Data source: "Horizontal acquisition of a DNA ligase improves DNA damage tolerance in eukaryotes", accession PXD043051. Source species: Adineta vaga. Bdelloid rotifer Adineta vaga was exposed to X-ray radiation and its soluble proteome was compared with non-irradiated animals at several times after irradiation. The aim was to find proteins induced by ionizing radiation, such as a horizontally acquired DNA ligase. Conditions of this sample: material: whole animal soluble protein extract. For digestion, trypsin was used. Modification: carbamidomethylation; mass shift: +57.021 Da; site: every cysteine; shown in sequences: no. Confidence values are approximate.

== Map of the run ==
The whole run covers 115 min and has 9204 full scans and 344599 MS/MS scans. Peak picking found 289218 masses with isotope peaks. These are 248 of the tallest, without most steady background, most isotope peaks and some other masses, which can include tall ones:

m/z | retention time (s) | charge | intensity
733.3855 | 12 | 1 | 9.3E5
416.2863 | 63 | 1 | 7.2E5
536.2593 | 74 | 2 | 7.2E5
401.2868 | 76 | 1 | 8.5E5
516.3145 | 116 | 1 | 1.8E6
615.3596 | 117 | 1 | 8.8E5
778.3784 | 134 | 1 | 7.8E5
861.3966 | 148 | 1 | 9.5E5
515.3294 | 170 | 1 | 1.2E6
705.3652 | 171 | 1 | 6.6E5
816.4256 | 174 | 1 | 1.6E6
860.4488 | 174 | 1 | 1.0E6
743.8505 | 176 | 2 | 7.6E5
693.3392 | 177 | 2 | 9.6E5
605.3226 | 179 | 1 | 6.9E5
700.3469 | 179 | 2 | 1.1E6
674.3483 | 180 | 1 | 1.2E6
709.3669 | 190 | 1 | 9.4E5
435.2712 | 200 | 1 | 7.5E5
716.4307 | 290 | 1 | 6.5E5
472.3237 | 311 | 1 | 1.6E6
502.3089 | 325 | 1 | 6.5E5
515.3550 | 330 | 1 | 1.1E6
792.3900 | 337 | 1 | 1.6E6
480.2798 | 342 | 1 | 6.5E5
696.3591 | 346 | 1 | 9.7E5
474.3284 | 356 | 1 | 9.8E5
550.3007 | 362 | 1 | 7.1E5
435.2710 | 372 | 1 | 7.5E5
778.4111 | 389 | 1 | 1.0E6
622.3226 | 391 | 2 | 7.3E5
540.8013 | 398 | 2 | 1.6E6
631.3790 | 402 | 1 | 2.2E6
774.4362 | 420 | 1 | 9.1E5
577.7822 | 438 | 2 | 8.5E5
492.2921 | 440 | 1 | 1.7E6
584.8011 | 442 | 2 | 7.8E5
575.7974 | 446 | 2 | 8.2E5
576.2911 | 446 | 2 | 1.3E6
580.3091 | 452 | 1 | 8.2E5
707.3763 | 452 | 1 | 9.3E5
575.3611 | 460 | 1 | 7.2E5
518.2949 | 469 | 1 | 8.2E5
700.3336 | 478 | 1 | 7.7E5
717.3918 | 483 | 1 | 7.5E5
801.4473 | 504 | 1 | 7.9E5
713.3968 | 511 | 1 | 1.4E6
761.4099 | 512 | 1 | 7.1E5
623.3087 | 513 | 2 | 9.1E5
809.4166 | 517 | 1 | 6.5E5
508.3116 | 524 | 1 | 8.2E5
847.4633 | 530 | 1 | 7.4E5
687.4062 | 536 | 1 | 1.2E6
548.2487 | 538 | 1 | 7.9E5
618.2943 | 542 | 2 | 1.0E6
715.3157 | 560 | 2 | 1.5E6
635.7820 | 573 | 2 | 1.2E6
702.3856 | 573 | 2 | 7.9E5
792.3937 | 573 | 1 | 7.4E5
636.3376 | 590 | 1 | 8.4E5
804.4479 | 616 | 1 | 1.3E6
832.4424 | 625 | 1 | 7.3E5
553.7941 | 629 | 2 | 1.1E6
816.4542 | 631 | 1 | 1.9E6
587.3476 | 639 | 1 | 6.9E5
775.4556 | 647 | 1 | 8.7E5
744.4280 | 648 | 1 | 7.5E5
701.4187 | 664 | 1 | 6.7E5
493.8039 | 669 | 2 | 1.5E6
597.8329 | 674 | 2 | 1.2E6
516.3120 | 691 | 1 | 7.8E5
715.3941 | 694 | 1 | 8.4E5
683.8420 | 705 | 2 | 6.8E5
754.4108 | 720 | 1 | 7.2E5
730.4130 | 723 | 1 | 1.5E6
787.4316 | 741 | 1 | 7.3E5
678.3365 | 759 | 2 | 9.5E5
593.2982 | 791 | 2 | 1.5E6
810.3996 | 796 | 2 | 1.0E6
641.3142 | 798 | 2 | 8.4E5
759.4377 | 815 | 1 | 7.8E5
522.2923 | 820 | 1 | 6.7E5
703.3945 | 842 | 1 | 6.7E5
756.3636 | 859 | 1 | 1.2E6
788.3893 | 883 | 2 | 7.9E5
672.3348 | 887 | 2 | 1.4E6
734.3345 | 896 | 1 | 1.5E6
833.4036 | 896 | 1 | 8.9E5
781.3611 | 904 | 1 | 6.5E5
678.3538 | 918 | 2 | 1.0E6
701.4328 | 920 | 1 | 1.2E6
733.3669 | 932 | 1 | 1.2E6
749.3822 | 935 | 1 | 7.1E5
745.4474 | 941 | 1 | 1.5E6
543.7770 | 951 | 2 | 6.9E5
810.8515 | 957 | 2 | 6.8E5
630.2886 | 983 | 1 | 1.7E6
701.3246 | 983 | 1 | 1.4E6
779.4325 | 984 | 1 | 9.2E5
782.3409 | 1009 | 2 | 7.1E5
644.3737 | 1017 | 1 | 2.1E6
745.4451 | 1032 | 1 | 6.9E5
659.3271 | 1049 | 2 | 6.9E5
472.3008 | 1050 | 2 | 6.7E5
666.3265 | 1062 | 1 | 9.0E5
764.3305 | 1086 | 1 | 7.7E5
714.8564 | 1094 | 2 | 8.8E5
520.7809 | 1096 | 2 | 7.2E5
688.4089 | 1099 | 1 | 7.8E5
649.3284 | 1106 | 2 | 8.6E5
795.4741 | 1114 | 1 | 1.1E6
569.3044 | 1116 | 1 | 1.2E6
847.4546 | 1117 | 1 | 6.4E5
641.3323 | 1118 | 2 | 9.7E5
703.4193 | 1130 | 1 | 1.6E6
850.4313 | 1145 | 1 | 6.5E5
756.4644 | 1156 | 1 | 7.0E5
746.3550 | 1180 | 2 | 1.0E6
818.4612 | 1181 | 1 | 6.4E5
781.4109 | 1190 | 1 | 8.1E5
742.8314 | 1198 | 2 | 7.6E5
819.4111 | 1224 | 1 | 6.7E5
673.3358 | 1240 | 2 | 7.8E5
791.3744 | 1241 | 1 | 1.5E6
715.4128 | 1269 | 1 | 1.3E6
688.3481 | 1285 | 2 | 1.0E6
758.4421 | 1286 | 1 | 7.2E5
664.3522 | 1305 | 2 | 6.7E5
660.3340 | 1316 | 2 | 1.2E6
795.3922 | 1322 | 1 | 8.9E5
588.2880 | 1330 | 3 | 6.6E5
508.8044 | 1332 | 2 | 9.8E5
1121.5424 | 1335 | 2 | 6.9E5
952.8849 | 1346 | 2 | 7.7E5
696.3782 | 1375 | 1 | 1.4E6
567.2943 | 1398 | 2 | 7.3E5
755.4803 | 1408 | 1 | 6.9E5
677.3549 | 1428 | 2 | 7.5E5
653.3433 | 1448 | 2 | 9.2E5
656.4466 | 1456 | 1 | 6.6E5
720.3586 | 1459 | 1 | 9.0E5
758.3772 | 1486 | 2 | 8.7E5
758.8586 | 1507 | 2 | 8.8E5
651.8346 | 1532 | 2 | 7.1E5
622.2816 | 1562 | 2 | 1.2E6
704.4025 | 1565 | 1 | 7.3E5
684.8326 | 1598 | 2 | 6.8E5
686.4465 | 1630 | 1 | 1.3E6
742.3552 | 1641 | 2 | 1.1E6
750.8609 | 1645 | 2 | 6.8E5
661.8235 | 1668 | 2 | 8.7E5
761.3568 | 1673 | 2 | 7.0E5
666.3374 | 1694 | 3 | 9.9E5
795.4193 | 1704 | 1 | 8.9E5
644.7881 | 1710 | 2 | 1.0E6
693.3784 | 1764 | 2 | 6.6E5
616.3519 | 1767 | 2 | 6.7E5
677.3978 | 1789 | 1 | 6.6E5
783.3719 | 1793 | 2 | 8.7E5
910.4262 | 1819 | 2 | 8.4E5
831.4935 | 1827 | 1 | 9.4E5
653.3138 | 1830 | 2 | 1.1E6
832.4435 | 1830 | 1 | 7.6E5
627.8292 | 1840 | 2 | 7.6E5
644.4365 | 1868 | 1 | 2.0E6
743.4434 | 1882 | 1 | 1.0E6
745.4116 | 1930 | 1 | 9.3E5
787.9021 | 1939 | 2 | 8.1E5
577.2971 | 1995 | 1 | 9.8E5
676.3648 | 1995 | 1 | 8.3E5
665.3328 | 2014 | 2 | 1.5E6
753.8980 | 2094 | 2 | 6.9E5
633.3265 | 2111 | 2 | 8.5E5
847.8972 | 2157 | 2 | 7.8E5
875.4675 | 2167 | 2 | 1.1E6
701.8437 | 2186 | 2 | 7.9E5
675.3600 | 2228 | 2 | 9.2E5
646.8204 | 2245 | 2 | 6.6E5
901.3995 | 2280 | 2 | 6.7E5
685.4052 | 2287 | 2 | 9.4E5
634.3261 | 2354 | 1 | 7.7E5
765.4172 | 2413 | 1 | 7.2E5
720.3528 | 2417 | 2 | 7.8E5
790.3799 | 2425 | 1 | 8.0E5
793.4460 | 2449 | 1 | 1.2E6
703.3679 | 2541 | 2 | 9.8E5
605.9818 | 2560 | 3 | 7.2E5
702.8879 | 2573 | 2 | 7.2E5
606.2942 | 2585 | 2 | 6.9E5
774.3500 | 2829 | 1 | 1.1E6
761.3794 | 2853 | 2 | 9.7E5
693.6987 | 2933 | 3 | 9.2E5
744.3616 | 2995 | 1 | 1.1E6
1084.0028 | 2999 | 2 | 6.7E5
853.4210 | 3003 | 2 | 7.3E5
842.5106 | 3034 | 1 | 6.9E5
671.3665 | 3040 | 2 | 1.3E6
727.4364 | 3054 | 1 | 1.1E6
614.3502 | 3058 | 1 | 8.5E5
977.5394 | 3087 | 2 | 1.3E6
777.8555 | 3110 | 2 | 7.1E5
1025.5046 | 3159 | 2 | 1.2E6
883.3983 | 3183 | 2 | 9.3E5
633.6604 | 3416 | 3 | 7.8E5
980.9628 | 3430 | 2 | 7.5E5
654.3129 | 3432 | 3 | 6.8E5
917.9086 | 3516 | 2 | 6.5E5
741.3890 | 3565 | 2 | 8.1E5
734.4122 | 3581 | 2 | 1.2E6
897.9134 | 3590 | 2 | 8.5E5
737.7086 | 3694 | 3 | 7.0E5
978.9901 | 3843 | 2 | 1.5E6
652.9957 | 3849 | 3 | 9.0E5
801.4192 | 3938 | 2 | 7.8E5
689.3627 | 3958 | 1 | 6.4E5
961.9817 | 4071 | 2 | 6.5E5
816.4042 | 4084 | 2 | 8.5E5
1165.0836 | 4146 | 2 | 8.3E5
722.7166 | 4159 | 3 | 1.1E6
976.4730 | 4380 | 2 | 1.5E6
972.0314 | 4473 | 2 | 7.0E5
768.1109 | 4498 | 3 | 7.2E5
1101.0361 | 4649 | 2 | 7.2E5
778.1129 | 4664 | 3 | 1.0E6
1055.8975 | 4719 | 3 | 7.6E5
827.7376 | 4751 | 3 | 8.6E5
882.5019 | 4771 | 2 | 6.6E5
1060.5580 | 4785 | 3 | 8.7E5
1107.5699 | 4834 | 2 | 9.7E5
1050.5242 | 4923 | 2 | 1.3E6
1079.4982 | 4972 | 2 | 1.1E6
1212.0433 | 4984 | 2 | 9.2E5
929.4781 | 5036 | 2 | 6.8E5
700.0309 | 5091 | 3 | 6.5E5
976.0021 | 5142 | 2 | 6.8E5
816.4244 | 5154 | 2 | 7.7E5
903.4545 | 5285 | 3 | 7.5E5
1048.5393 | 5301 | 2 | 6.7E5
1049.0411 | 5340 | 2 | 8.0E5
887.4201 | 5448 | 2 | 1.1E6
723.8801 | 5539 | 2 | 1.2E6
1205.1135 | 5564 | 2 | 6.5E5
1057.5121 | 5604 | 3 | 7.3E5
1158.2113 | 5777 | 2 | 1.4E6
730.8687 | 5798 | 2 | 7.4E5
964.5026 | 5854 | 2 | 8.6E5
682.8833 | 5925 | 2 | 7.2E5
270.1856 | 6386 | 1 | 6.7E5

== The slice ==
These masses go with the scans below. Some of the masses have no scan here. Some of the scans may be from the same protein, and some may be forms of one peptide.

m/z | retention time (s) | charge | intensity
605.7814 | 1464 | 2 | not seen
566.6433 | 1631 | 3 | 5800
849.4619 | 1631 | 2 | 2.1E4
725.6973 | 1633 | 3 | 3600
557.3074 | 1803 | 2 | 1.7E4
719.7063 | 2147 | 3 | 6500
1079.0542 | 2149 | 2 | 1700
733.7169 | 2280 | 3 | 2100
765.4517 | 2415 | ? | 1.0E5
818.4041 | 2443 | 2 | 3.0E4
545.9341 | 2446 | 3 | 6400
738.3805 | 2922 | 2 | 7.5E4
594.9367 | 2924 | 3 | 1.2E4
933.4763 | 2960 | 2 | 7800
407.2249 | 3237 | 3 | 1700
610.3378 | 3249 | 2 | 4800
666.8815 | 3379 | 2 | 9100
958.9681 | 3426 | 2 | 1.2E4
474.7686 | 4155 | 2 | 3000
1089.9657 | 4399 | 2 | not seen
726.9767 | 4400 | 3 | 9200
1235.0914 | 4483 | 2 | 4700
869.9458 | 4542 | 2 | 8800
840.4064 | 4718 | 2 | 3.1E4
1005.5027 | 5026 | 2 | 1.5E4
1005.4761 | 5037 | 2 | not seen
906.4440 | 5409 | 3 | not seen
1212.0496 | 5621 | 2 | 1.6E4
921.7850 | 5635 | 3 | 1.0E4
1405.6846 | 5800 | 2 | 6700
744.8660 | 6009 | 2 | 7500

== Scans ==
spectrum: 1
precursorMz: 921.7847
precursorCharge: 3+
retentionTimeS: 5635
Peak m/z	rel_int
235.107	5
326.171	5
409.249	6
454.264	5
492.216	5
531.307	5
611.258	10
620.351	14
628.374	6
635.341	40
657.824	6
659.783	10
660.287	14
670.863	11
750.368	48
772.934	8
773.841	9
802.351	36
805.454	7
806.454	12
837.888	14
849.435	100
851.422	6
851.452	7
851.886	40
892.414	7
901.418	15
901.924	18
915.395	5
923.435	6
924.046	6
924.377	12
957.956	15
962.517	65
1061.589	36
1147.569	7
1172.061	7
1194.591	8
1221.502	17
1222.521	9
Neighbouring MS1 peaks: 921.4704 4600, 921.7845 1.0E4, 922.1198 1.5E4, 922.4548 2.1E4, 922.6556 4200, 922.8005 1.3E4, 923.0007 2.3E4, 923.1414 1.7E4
Match: DFIDYSDHIDPIDGVVLVDPEYVK
P(correct): 90%
Fragment assignments: y3 (409.25), y5 (635.34), y6 (750.37), y7 (849.44), y8 (962.52), y9 (1061.59), y21++ (1194.59), b10 (1221.50), b10++ (611.26), b11++ (659.78), b13++ (773.84), b14++ (802.35), b15++ (851.89), b16++ (901.42), b17++ (957.96), b16-H2O++ (892.41), a2 (235.11), int IDP (326.17), b11++ 13C (660.29), b16++ 13C (901.92)

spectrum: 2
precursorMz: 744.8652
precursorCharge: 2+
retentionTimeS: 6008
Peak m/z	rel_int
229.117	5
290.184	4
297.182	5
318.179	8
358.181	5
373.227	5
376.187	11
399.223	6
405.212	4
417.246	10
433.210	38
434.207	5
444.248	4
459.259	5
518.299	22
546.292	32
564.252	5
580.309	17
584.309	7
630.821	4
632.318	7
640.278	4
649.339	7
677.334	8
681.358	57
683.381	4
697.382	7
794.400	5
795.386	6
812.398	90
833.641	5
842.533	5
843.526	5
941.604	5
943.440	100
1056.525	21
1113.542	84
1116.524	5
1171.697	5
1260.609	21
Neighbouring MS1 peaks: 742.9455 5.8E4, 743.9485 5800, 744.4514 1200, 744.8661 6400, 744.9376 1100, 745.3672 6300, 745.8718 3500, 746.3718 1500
Match: DLFGLMMTYLER
P(correct): 99%
Fragment assignments: y3 (417.25), y4 (580.31), y5 (681.36), y6 (812.40), y7 (943.44), y8 (1056.53), y9 (1113.54), y10 (1260.61), b2 (229.12), b3 (376.19), b4 (433.21), b5 (546.29), b6 (677.33), b3-H2O (358.18), a4 (405.21), a5 (518.30), a6 (649.34), int LFG (318.18)

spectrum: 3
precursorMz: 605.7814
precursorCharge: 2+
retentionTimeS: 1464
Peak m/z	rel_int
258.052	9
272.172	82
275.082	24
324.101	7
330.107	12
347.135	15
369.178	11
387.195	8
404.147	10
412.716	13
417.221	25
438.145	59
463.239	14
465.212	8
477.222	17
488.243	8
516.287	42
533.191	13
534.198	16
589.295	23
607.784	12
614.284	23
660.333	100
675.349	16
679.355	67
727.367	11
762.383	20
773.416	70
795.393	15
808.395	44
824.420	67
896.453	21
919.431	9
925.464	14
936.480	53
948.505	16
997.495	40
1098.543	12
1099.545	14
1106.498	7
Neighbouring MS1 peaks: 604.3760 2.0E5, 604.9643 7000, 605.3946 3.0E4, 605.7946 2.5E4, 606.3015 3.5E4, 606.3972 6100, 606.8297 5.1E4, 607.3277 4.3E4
Match: NCYIATTDPR
P(correct): 99%
Fragment assignments: y2 (272.17), y4 (488.24), y5 (589.30), y6 (660.33), y7 (773.42), y8 (936.48), b2 (275.08), b3 (438.15), b2-NH3 (258.05), b4-NH3 (534.20), int CY (324.10)

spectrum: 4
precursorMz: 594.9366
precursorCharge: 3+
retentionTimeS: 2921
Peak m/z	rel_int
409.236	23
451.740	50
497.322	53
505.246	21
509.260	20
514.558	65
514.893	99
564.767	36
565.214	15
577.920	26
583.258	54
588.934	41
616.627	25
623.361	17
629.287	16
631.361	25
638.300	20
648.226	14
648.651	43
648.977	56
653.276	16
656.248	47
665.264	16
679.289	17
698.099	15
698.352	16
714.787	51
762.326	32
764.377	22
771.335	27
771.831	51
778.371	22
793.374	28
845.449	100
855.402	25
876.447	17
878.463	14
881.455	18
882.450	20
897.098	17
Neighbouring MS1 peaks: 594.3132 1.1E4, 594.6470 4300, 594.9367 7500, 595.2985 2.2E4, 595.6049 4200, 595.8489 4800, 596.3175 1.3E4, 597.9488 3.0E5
Match: no peptide assigned

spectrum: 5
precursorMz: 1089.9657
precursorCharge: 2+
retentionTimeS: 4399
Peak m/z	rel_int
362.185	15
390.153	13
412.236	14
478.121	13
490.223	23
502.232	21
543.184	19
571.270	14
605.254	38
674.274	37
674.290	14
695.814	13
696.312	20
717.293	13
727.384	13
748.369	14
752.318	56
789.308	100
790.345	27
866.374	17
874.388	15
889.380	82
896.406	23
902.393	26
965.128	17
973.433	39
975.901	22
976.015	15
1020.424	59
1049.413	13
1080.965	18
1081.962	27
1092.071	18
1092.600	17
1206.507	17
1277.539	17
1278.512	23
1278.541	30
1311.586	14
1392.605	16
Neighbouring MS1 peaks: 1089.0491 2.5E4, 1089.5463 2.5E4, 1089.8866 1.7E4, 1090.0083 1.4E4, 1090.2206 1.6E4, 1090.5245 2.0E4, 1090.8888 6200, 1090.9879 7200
Match: VECIGDDIAWMHFDEEGR
P(correct): 99%
Fragment assignments: y4 (490.22), y5 (605.25), y6 (752.32), y7 (889.38), y8 (1020.42), y9 (1206.51), y10 (1277.54), y11++ (695.81), y16++ (975.90), b4 (502.23), b6 (674.27), b7 (789.31), b8 (902.39), b9 (973.43), p-H2O++ (1080.97), y11++ 13C (696.31)

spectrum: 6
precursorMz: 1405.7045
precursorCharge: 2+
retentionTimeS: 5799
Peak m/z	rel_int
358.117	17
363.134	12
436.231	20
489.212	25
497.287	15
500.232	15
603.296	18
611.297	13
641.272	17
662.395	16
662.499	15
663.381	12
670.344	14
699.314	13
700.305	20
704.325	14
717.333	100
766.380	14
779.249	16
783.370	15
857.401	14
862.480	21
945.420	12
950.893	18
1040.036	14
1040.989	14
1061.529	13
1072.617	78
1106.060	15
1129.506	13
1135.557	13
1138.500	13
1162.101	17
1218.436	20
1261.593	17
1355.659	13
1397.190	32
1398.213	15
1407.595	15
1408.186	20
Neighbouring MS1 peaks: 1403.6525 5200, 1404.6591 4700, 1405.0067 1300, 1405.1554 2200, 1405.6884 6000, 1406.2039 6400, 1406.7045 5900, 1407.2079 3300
Match: QCSILDPEWNNPQGVPIEAIIFGGR
P(correct): 90%
Fragment assignments: y4 (436.23), y6 (662.40), y8 (862.48), y10 (1072.62), b4 (489.21), b6 (717.33), b9 (1129.51), b3-H2O (358.12), b6-H2O (699.31), b6-NH3 (700.31), p-NH3++ (1397.19), int PEWNN (641.27)

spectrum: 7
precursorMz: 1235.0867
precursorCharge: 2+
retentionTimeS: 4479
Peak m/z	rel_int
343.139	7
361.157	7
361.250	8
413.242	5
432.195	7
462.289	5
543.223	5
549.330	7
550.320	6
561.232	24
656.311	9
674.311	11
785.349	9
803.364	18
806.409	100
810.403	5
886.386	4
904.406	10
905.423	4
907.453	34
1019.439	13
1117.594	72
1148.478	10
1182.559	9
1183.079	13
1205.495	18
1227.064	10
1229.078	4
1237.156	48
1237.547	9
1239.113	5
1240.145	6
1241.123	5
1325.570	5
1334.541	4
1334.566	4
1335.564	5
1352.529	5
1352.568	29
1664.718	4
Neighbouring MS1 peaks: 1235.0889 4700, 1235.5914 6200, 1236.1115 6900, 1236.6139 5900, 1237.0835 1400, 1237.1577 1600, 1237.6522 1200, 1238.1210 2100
Match: CTVAELETDEGFPITPCSTLTK
P(correct): 99%
Fragment assignments: y3 (361.25), y4 (462.29), y5 (549.33), y7 (806.41), y8 (907.45), y10 (1117.59), b3 (361.16), b4 (432.20), b5 (561.23), b6 (674.31), b7 (803.36), b8 (904.41), b9 (1019.44), b10 (1148.48), b11 (1205.50), b12 (1352.57), b3-H2O (343.14), b5-H2O (543.22), b6-H2O (656.31), b7-H2O (785.35), b8-H2O (886.39), b12-H2O (1334.57), int VAEL (413.24), b12-H2O 13C (1335.56)

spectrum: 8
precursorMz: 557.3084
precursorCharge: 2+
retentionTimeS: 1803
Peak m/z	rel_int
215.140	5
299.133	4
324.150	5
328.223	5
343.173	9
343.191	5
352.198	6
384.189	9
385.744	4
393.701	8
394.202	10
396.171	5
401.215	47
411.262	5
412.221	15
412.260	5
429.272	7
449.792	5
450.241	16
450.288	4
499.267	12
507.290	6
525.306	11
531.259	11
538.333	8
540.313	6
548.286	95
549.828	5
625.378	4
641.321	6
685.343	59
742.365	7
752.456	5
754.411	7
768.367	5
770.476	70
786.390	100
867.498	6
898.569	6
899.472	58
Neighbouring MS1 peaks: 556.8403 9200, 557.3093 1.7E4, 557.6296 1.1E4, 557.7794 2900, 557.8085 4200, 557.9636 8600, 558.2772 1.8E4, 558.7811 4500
Match: TLITHFPER
P(correct): 99%
Fragment assignments: y3 (401.22), y4 (548.29), y5 (685.34), y5++ (343.17), y6 (786.39), y6++ (393.70), y7 (899.47), y7++ (450.24), b2 (215.14), b3 (328.22), b4 (429.27), y3-NH3 (384.19), y4-NH3 (531.26), b4-H2O (411.26), int ITH (352.20), int ITHF (499.27)
Likely interfering peptide: DVKPSNILVK (2+), giving b7 (754.41), y7 (770.48), b8 (867.50), y8 (898.57)

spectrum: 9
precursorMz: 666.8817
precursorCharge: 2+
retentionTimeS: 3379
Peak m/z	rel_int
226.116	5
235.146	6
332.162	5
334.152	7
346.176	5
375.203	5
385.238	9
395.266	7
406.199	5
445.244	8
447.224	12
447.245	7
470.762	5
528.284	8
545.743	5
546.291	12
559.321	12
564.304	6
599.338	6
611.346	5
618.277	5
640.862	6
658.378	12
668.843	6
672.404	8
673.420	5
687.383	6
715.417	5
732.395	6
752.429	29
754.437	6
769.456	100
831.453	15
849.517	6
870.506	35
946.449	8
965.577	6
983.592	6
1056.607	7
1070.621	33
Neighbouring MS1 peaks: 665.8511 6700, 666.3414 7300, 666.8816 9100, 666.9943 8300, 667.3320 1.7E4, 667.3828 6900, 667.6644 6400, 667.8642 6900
Match: VYSLTPLLANNK
P(correct): 99%
Fragment assignments: y3 (375.20), y5 (559.32), y6 (672.40), y7 (769.46), y7++ (385.24), y8 (870.51), y9 (983.59), y10 (1070.62), b5 (564.30), y7-NH3 (752.43), y9-H2O (965.58), b3-H2O (332.16), b4-H2O (445.24), b5-H2O (546.29), a2 (235.15), int PLLA (395.27)

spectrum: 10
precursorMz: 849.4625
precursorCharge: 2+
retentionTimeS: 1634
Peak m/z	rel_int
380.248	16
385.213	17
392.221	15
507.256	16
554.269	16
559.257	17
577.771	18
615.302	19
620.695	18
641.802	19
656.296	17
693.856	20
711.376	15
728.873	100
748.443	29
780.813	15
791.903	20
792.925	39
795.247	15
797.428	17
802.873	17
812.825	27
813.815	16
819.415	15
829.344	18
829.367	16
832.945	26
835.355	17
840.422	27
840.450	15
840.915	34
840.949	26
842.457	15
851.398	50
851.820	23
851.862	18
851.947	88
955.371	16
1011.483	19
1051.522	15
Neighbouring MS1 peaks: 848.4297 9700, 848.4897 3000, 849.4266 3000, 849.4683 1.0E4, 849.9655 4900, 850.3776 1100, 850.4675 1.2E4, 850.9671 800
Match: LKHEDTNLASSTIIR
P(correct): 60%
Fragment assignments: y13++ (728.87), y14++ (792.93), p-H2O++ (840.45), p-NH3++ (840.95)

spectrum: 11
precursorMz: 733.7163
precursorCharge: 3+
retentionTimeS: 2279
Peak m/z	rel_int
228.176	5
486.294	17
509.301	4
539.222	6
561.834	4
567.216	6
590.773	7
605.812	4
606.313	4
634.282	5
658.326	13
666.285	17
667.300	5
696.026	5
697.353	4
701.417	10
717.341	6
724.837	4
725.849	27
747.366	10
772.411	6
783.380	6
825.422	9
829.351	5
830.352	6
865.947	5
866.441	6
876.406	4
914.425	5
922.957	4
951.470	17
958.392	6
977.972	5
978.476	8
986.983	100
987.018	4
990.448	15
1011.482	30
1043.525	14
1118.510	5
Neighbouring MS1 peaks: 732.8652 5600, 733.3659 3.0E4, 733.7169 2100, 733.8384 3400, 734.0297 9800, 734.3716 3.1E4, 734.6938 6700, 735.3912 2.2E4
Match: unknown

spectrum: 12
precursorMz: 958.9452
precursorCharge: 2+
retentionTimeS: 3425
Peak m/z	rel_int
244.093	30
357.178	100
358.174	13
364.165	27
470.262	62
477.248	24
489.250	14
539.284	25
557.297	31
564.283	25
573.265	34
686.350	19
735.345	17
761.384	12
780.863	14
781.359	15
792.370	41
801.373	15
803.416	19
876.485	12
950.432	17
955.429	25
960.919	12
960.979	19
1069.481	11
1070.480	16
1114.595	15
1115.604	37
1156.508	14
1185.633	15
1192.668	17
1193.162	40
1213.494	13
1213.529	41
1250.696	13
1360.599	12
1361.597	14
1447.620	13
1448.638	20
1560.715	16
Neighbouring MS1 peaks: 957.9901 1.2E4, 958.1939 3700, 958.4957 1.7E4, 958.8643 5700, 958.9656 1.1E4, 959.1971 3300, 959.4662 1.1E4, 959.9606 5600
Match: NEIISFGSNYGGNSLCGK
P(correct): 99%
Fragment assignments: y3 (364.17), y4 (477.25), y5 (564.28), y7 (735.35), y8 (792.37), y9 (955.43), y10 (1069.48), y11 (1156.51), y12 (1213.53), y13 (1360.60), y14 (1447.62), y15 (1560.72), y15++ (780.86), b2 (244.09), b3 (357.18), b4 (470.26), b5 (557.30), b7 (761.38), b5-H2O (539.28), b6-H2O (686.35), p-NH3++ (950.43), y15++ 13C (781.36), y13 13C (1361.60)

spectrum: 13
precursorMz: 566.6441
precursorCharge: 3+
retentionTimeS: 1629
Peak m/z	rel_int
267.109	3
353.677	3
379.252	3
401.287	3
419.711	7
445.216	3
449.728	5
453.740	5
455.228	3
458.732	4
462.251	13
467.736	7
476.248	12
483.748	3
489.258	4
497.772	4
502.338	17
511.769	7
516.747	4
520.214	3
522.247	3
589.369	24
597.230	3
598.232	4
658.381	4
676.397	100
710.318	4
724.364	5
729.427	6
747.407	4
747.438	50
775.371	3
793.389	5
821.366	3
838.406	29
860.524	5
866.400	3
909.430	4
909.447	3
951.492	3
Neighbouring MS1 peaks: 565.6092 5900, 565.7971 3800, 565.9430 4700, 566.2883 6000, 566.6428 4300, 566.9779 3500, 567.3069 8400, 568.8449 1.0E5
Match: LKHEDTNLASSTIIR
P(correct): 99%
Fragment assignments: y3 (401.29), y4 (502.34), y5 (589.37), y6 (676.40), y7 (747.44), y8 (860.52), b3 (379.25), b6 (724.36), b7 (838.41), b7++ (419.71), b8 (951.49), b8++ (476.25), b9++ (511.77), y6-H2O (658.38), y7-H2O (729.43), b6-H2O++ (353.68), b8-NH3++ (467.74), int HE (267.11)

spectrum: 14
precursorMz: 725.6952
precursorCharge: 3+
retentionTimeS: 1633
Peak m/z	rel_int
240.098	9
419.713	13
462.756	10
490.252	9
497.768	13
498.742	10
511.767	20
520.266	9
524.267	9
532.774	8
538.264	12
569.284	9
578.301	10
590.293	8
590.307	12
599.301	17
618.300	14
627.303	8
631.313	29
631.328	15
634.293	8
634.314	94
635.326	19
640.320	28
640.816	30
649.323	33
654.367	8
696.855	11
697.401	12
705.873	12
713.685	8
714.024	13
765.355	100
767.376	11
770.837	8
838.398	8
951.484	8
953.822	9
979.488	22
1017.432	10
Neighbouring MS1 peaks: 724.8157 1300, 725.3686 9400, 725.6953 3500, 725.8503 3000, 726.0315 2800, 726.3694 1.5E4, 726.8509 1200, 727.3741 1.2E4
Match: LKHEDTNLASSTIMGSNTQK
P(correct): 90%
Fragment assignments: y6 (634.31), y7 (765.36), y9 (979.49), y9++ (490.25), b7 (838.40), b7++ (419.71), b8 (951.48), b9++ (511.77), b12++ (649.32), b13++ (705.87), b11-NH3++ (590.29), b12-H2O++ (640.32), b12-NH3++ (640.82), b13-H2O++ (696.86)

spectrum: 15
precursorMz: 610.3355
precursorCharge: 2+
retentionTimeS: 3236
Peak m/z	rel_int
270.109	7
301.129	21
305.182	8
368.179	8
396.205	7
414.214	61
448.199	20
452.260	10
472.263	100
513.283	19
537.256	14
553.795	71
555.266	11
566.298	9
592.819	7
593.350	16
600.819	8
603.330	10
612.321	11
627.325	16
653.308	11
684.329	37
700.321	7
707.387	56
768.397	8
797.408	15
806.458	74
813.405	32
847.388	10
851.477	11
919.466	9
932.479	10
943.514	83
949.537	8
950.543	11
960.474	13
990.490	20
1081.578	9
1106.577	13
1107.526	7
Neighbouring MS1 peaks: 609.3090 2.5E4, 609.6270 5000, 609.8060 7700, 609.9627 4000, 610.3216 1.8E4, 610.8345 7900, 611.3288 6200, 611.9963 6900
Match: IYHVNWFLK
P(correct): 99%
Fragment assignments: y4 (593.35), y5 (707.39), y6 (806.46), y7 (943.51), y7++ (472.26), y8 (1106.58), y8++ (553.80), b3 (414.21), b4 (513.28), b5 (627.33), b6 (813.41), b7 (960.47), b3-H2O (396.21), a7 (932.48), int YH (301.13), int NWF (448.20), int HVNW (537.26)

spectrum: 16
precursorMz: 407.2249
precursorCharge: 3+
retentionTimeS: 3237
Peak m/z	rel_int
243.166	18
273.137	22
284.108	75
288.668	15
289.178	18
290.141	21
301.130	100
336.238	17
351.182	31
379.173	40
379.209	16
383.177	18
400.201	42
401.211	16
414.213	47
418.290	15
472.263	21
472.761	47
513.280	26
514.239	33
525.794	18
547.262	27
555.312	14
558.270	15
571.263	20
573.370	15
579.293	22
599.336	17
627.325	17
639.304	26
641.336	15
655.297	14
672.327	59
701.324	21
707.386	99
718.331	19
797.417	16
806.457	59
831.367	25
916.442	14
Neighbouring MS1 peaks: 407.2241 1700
The same neutral mass as scan 15, in a different charge state and at about the same time. The peaks in common include that scan's b3, b4, b5, y5, y6 and y7++.
Match: IYHVNWFLK
P(correct): 95%
Fragment assignments: y5 (707.39), y6 (806.46), y7++ (472.26), b3 (414.21), b4 (513.28), b5 (627.33), y2-NH3 (243.17), int YHV (400.20), int YHVN (514.24)

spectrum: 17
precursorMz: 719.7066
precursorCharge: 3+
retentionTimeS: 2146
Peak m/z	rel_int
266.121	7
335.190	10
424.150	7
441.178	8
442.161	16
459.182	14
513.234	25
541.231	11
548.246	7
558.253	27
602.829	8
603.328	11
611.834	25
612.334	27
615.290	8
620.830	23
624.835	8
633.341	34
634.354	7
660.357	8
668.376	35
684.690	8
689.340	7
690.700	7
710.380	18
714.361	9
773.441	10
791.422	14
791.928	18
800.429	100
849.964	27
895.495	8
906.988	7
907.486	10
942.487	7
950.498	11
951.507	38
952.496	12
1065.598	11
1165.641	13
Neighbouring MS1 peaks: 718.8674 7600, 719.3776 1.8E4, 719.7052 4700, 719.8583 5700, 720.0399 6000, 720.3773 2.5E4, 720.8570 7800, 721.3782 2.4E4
Match: AGESNVYTIGTIGSHHVVSTK
P(correct): 90%
Fragment assignments: y3 (335.19), y9 (951.51), y11 (1165.64), y12++ (611.83), y13++ (668.38), y15++ (800.43), y16++ (849.96), y17++ (906.99), y18++ (950.50), b5 (459.18), b6 (558.25), y12-H2O++ (602.83), y12-NH3++ (603.33), y14-NH3++ (710.38), y15-H2O++ (791.42), y15-NH3++ (791.93), b5-H2O (441.18), b5-NH3 (442.16), b6-NH3 (541.23), y12++ 13C (612.33), y17++ 13C (907.49)

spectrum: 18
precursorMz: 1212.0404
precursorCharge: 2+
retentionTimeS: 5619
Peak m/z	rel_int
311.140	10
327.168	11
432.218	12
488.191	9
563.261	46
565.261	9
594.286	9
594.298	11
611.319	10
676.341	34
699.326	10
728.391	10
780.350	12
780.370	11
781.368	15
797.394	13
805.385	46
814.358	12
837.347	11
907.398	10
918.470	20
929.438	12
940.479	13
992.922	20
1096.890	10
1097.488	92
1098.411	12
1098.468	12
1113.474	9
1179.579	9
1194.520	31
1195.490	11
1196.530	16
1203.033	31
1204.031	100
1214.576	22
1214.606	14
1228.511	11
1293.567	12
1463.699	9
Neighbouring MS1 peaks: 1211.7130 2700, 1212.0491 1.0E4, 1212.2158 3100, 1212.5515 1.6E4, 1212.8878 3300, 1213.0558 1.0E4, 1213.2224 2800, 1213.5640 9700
Match: QTPLGNWMDSDEMLEIMEKR
P(correct): 55%
Fragment assignments: y18++ (1097.49), b3 (327.17), b6 (611.32), b7 (797.39), b6-NH3 (594.29), b7-NH3 (780.37), b10-NH3 (1113.47), b11-NH3 (1228.51), p-H2O++ (1203.03), int PLGNWM (699.33)

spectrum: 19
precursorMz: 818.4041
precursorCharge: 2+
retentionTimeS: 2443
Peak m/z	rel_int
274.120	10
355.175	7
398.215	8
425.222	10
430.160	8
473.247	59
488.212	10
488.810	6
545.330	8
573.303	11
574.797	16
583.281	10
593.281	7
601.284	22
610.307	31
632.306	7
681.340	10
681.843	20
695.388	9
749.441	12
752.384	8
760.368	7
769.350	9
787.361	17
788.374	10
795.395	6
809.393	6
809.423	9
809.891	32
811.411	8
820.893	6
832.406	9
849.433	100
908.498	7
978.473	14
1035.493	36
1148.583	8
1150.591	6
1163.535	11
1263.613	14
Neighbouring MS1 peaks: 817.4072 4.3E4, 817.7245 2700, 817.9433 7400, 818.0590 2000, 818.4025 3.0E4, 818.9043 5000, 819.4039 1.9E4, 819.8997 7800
Match: WSVDLGEPAAHPNSR
P(correct): 99%
Fragment assignments: y4 (473.25), y5 (610.31), y6 (681.34), y7 (752.38), y8 (849.43), y8++ (425.22), y9 (978.47), y10 (1035.49), y11 (1148.58), y11++ (574.80), y12 (1263.61), y12++ (632.31), y13++ (681.84), b2 (274.12), b4 (488.21), b7 (787.36), b11 (1163.54), y5-NH3 (593.28), y8-NH3 (832.41), b3-H2O (355.18), b5-H2O (583.28), b7-H2O (769.35), p-H2O++ (809.39), p-NH3++ (809.89)

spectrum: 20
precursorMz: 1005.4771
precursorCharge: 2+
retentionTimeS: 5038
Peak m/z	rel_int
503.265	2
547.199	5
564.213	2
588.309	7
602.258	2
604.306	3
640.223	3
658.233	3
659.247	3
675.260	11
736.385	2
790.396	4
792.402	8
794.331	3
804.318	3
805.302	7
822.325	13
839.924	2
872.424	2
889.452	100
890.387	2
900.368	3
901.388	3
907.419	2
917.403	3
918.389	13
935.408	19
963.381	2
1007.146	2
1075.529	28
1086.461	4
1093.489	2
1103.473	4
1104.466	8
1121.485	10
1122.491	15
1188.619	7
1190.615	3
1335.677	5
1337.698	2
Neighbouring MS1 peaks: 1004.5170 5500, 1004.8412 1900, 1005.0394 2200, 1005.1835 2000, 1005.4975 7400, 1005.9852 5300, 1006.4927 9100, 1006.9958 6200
Match: DSQ(deam)TNQFLWPGFGENIR
P(correct): 70%
Runners-up: DSQTN(deam)QFLWPGFGENIR, 25%
Fragment assignments for the first candidate: y5 (588.31), y7 (792.40), y8 (889.45), y9 (1075.53), y10 (1188.62), y11 (1335.68), y14++ (839.92), b5 (547.20), b6 (675.26), b7 (822.33), b8 (935.41), b9 (1121.49), y8-NH3 (872.42), b6-NH3 (658.23), b7-H2O (804.32), b7-NH3 (805.30), b8-H2O (917.40), b8-NH3 (918.39), b9-H2O (1103.47), b9-NH3 (1104.47), a7 (794.33), a8 (907.42), a9 (1093.49), int PGFGEN (602.26)

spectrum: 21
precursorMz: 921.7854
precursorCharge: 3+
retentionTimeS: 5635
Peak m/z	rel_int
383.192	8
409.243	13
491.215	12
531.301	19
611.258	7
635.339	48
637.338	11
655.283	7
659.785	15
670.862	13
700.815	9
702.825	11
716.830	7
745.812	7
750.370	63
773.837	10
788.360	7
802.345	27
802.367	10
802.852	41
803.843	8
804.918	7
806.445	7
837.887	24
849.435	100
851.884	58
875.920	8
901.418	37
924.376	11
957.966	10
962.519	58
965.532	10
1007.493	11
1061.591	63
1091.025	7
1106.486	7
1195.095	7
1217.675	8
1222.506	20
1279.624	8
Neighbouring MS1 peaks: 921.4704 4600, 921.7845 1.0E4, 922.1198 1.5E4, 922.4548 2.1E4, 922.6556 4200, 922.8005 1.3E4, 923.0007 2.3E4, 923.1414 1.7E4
Same precursor as scan 1 and at about the same time. The peaks in common include scan 1's b16++, b17++, y3, y5, y6, y7, y8 and y9.
Match: DFIDYSDHIDPIDGVVLVDPEYVK
P(correct): 99%
Fragment assignments: y3 (409.24), y5 (635.34), y6 (750.37), y7 (849.44), y8 (962.52), y9 (1061.59), y9++ (531.30), y11 (1217.68), b4 (491.22), b9 (1106.49), b10++ (611.26), b11++ (659.79), b13++ (773.84), b14++ (802.35), b15++ (851.88), b16++ (901.42), b17++ (957.97), b18++ (1007.49), int PIDG (383.19), b14++ 13C (802.85)

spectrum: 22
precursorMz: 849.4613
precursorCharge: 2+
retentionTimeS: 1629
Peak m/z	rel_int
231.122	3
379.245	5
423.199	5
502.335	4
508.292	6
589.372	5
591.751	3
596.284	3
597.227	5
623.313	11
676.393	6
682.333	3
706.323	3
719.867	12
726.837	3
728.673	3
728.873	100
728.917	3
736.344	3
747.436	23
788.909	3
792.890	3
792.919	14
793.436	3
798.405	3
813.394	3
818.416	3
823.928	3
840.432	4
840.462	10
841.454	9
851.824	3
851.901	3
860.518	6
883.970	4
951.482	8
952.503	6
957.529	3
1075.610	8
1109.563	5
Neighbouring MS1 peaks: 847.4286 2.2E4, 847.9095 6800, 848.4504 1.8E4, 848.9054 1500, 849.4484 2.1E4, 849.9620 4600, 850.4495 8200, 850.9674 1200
Same neutral mass as scan 13, in a different charge state and at about the same time. Shared peaks include scan 13's b3, b8, y4, y5, y6, y7 and y8.
Match: LKHEDTNLASSTIIR
P(correct): 99%
Fragment assignments: y4 (502.34), y5 (589.37), y6 (676.39), y7 (747.44), y8 (860.52), y10 (1075.61), y13++ (728.87), y14++ (792.92), b3 (379.25), b4 (508.29), b5 (623.31), b8 (951.48), b10 (1109.56), y9-NH3 (957.53), y13-H2O++ (719.87), p-H2O++ (840.46)

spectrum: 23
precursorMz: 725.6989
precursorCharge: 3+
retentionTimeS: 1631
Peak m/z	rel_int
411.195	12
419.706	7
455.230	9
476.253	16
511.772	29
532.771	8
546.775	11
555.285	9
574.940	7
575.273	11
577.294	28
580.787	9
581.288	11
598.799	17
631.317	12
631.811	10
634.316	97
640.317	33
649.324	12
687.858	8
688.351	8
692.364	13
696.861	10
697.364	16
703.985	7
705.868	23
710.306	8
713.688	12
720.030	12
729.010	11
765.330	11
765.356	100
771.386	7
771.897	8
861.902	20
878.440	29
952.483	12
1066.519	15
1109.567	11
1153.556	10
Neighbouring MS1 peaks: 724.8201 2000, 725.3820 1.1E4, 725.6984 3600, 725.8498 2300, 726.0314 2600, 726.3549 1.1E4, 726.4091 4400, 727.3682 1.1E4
The same precursor as scan 14 and at about the same time. Shared peaks include that scan's b7++, b9++, b12++, b13++, y6 and y7.
Match: LKHEDTNLASSTIMGSNTQK
P(correct): 90%
Fragment assignments: y5 (577.29), y6 (634.32), y7 (765.36), y8 (878.44), y10 (1066.52), y11 (1153.56), b7++ (419.71), b8++ (476.25), b9++ (511.77), b10 (1109.57), b10++ (555.29), b11++ (598.80), b12++ (649.32), b13++ (705.87), b14++ (771.39), b7-NH3++ (411.20), b10-NH3++ (546.78), b12-H2O++ (640.32), b13-H2O++ (696.86), b13-H2O++ 13C (697.36)

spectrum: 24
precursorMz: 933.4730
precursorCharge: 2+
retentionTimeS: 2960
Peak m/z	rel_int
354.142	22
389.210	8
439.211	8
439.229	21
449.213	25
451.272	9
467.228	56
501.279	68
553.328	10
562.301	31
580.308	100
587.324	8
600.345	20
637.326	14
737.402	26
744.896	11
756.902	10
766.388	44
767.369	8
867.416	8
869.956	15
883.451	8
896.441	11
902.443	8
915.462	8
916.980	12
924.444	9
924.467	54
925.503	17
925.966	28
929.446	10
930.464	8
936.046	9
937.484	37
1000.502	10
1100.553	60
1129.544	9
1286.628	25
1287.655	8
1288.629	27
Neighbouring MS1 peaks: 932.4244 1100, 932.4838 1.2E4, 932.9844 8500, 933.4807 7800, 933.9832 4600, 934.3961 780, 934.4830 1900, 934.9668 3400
Match: ESHLLWYAEHVPTGAR
P(correct): 99%
Fragment assignments: y5 (501.28), y6 (600.35), y7 (737.40), y9 (937.48), y10 (1100.55), y11 (1286.63), y13++ (756.90), b3 (354.14), b4 (467.23), b5 (580.31), b6 (766.39), b7 (929.45), b8 (1000.50), b9 (1129.54), b4-H2O (449.21), b5-H2O (562.30), a4 (439.23), p-H2O++ (924.47)

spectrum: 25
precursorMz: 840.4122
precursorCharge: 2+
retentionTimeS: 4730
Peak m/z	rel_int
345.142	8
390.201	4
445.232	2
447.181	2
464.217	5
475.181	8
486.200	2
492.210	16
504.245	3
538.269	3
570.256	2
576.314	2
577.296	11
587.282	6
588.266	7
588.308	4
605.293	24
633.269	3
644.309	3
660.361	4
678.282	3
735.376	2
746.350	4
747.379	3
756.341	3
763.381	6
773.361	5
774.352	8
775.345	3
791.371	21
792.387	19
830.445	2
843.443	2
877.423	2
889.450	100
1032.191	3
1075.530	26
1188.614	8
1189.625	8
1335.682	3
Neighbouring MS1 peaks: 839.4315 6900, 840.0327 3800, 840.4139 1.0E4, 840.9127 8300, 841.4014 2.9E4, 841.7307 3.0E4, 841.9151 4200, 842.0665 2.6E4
Match: TNEFLWPGFGENIR
P(correct): 99%
Fragment assignments: y5 (588.31), y6 (735.38), y8 (889.45), y8++ (445.23), y9 (1075.53), y9++ (538.27), y10 (1188.61), y11 (1335.68), b3 (345.14), b4 (492.21), b5 (605.29), b6 (791.37), b4-NH3 (475.18), b5-H2O (587.28), b5-NH3 (588.27), b6-H2O (773.36), b6-NH3 (774.35), a4 (464.22), a5 (577.30), a6 (763.38), int EFL (390.20), int NEFL (504.25), y10 13C (1189.63)

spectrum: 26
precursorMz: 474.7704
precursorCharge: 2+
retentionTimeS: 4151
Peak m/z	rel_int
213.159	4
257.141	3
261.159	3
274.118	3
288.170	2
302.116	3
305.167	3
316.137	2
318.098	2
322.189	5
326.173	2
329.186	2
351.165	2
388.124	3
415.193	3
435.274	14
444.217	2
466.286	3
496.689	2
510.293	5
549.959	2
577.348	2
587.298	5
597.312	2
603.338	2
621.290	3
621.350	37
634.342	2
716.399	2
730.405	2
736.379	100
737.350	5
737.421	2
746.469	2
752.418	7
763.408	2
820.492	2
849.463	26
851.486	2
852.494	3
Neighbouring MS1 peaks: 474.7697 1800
Match: VIDWIFR
P(correct): 90%
Fragment assignments: y2 (322.19), y3 (435.27), y4 (621.35), y5 (736.38), y6 (849.46), b2 (213.16), y2-NH3 (305.17), y4-H2O (603.34), int IF (261.16), int DW-CO (274.12), int DW (302.12)

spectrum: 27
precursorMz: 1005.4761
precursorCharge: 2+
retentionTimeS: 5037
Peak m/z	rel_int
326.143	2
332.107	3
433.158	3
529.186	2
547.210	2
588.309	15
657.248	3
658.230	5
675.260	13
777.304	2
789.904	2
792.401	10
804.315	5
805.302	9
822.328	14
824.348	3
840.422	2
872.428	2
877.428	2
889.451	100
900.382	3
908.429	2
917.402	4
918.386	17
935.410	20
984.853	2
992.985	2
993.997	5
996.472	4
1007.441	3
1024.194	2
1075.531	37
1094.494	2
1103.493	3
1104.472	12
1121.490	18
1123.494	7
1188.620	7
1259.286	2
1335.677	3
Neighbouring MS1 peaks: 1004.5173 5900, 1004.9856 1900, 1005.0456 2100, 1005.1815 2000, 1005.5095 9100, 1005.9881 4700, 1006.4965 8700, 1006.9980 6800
Match: DSQ(deam)TNQFLWPGFGENIR
P(correct): 95%
Fragment assignments: y5 (588.31), y7 (792.40), y8 (889.45), y9 (1075.53), y10 (1188.62), y11 (1335.68), b3 (332.11), b4 (433.16), b6 (675.26), b7 (822.33), b8 (935.41), b9 (1121.49), y8-NH3 (872.43), b5-H2O (529.19), b6-H2O (657.25), b6-NH3 (658.23), b7-H2O (804.32), b7-NH3 (805.30), b8-H2O (917.40), b8-NH3 (918.39), b9-H2O (1103.49), b9-NH3 (1104.47), p-H2O++ (996.47)

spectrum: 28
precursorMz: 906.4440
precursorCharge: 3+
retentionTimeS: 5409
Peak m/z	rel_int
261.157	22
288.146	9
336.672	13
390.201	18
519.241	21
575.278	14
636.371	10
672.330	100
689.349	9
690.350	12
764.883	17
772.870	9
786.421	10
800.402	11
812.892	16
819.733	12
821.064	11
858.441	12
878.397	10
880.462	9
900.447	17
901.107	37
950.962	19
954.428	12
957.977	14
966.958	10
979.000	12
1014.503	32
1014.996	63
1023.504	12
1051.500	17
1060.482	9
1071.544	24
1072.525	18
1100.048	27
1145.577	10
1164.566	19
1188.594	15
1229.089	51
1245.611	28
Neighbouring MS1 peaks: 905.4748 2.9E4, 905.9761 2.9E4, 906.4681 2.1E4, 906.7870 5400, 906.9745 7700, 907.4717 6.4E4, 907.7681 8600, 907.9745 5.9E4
Match: FLEEGIQYLLSHNIDCLPP(ox)ATDR
P(correct): 65%
Fragment assignments: y5 (575.28), y5++ (288.15), y6 (672.33), y6++ (336.67), y9 (1060.48), y14++ (812.89), y16++ (950.96), y17++ (1015.00), y18++ (1071.54), y19++ (1100.05), y20++ (1164.57), y21++ (1229.09), y21+++ (819.73), b2 (261.16), b3 (390.20), b4 (519.24), b6 (689.35), b16++ (966.96), b17++ (1023.50), b17-H2O++ (1014.50), p-H2O+++ (900.45)

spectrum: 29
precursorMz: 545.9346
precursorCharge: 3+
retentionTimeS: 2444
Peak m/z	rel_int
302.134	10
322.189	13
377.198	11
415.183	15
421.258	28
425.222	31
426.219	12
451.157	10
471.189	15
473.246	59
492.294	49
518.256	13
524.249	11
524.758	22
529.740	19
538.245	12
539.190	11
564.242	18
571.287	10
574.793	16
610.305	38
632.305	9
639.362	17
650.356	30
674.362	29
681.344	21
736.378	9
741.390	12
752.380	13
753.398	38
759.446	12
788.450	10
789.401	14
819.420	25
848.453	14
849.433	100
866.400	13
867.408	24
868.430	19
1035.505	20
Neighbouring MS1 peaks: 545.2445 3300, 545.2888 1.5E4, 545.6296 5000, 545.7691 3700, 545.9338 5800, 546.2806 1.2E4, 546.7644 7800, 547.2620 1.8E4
Same neutral mass as scan 19, at another charge and at about the same time. The peaks in common include scan 19's y5, y6, y7, y8, y8++, y10, y11++ and y12++.
Match: WSVDLGEPAAHPNSR
P(correct): 99%
Fragment assignments: y4 (473.25), y5 (610.31), y6 (681.34), y7 (752.38), y8 (849.43), y8++ (425.22), y10 (1035.51), y10++ (518.26), y11++ (574.79), y12++ (632.31), b8-H2O (866.40), int SVD (302.13), int DLGE (415.18)

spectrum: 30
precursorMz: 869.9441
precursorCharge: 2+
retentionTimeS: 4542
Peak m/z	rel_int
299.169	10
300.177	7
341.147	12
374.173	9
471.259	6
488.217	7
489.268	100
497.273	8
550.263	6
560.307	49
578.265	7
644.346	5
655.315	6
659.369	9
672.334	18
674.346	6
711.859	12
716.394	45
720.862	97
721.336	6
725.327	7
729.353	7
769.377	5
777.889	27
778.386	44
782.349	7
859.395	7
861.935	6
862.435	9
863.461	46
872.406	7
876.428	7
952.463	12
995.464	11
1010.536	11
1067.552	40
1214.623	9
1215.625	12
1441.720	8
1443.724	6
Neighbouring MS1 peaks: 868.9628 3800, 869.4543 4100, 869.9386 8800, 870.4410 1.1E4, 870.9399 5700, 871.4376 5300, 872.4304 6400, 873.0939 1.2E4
Match: AINPEFGFFGVAPGTSK
P(correct): 99%
Fragment assignments: y5 (489.27), y6 (560.31), y7 (659.37), y8 (716.39), y9 (863.46), y10 (1010.54), y11 (1067.55), y12 (1214.62), y14++ (720.86), y15++ (777.89), b3 (299.17), b6 (672.33), b7 (729.35), b8 (876.43), y5-H2O (471.26), y14-H2O++ (711.86), y15-NH3++ (769.38), b6-NH3 (655.32), b8-NH3 (859.40), a6 (644.35), int NPE (341.15), int PEF (374.17), int NPEF (488.22), int PEFGF (578.27), int PEFGFF (725.33), y15++ 13C (778.39), y12 13C (1215.63)

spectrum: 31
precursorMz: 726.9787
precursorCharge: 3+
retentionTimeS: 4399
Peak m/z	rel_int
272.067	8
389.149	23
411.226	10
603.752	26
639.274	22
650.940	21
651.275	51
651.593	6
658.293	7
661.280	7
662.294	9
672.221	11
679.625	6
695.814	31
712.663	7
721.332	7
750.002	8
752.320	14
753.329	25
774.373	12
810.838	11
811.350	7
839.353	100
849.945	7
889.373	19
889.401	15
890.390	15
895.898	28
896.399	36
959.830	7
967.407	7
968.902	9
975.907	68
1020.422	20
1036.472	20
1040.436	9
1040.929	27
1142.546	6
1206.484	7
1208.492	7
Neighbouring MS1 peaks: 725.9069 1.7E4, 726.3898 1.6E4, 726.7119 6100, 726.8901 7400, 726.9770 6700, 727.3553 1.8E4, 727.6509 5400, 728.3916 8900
Same neutral mass as scan 5, at another charge and at about the same time. Recurring here: scan 5's y6, y7, y8, y9, y11++ and y16++.
Match: VECIGDDIAWMHFDEEGR
P(correct): 99%
Fragment assignments: y6 (752.32), y7 (889.37), y8 (1020.42), y9 (1206.48), y9++ (603.75), y10++ (639.27), y11++ (695.81), y12++ (753.33), y13++ (810.84), y14++ (839.35), y15++ (895.90), y16++ (975.91), y16+++ (650.94), y17++ (1040.44), b3 (389.15), y16-NH3++ (967.41), y15++ 13C (896.40)

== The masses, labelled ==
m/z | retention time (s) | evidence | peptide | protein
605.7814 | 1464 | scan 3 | NCYIATTDPR | phosphoenolpyruvate carboxykinase (GTP) (A0A814P4H0)
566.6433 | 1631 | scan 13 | LKHEDTNLASSTIIR | Arrestin C-terminal-like domain-containing protein (A0A814QW12)
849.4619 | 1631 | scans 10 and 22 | LKHEDTNLASSTIIR | Arrestin C-terminal-like domain-containing protein (A0A814QW12)
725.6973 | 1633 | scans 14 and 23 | LKHEDTNLASSTIMGSNTQK | a variant or close relative of Arrestin C-terminal-like domain-containing protein (A0A814QW12)
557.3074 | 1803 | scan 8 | TLITHFPER | phosphoenolpyruvate carboxykinase (GTP) (A0A814P4H0)
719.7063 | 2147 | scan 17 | AGESNVYTIGTIGSHHVVSTK | Winged helix-turn-helix domain-containing protein (A0A814G6V6)
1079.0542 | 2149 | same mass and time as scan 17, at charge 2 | AGESNVYTIGTIGSHHVVSTK | Winged helix-turn-helix domain-containing protein (A0A814G6V6)
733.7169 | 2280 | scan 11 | not assigned | -
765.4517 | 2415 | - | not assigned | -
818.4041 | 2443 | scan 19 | WSVDLGEPAAHPNSR | phosphoenolpyruvate carboxykinase (GTP) (A0A814P4H0)
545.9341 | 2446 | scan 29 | WSVDLGEPAAHPNSR | phosphoenolpyruvate carboxykinase (GTP) (A0A814P4H0)
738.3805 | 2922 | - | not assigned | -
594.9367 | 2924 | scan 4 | not assigned | -
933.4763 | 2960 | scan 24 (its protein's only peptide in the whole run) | ESHLLWYAEHVPTGAR | SH3 domain-containing protein (A0A814CZU4) (rests on one peptide)
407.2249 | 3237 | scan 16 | IYHVNWFLK | phosphoenolpyruvate carboxykinase (GTP) (A0A814P4H0)
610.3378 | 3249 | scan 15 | IYHVNWFLK | phosphoenolpyruvate carboxykinase (GTP) (A0A814P4H0)
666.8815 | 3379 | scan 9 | VYSLTPLLANNK | Arrestin C-terminal-like domain-containing protein (A0A814QW12)
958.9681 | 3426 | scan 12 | NEIISFGSNYGGNSLCGK | a variant or close relative of phosphoenolpyruvate carboxykinase (GTP) (A0A814P4H0)
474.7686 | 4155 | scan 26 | VIDWIFR | phosphoenolpyruvate carboxykinase (GTP) (A0A814P4H0)
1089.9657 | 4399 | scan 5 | VECIGDDIAWMHFDEEGR | a variant or close relative of phosphoenolpyruvate carboxykinase (GTP) (A0A814P4H0)
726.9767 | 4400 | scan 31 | VECIGDDIAWMHFDEEGR | a variant or close relative of phosphoenolpyruvate carboxykinase (GTP) (A0A814P4H0)
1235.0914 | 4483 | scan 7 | CTVAELETDEGFPITPCSTLTK | Arrestin C-terminal-like domain-containing protein (A0A814QW12)
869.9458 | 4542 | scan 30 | AINPEFGFFGVAPGTSK | phosphoenolpyruvate carboxykinase (GTP) (A0A814P4H0)
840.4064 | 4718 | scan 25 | TNEFLWPGFGENIR | phosphoenolpyruvate carboxykinase (GTP) (A0A814P4H0) (or a close relative)
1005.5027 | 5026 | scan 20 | DSQ(deam)TNQFLWPGFGENIR (site uncertain) | phosphoenolpyruvate carboxykinase (GTP) (A0A814P4H0)
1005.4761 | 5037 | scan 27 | DSQ(deam)TNQFLWPGFGENIR | phosphoenolpyruvate carboxykinase (GTP) (A0A814P4H0)
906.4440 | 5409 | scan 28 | FLEEGIQYLLSHNIDCLPP(ox)ATDR (uncertain) | Winged helix-turn-helix domain-containing protein (A0A814G6V6), if the peptide is right
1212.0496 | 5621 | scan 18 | QTPLGNWMDSDEMLEIMEKR (uncertain) | phosphoenolpyruvate carboxykinase (GTP) (A0A814P4H0), if the peptide is right
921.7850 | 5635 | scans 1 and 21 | DFIDYSDHIDPIDGVVLVDPEYVK | a variant or close relative of Arrestin C-terminal-like domain-containing protein (A0A814QW12)
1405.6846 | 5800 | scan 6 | QCSILDPEWNNPQGVPIEAIIFGGR | phosphoenolpyruvate carboxykinase (GTP) (A0A814P4H0)
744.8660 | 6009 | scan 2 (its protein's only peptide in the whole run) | DLFGLMMTYLER | Angiotensin-converting enzyme (A0A813W3S2) (rests on one peptide)

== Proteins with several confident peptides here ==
- Scans 1, 7, 9, 13, 14, 21, 22 and 23: 5 peptides of Arrestin C-terminal-like domain-containing protein (EDS130_LOCUS21282, A0A814QW12, Adineta ricciae) or of its close relatives. Scan 10 may belong here too.
- Scans 3, 5, 6, 8, 12, 15, 16, 19, 20, 25, 26, 27, 29, 30 and 31: 11 peptides of phosphoenolpyruvate carboxykinase (GTP) (EDS130_LOCUS3805, A0A814P4H0, Adineta ricciae) or of its close relatives. Scan 18 may belong here too.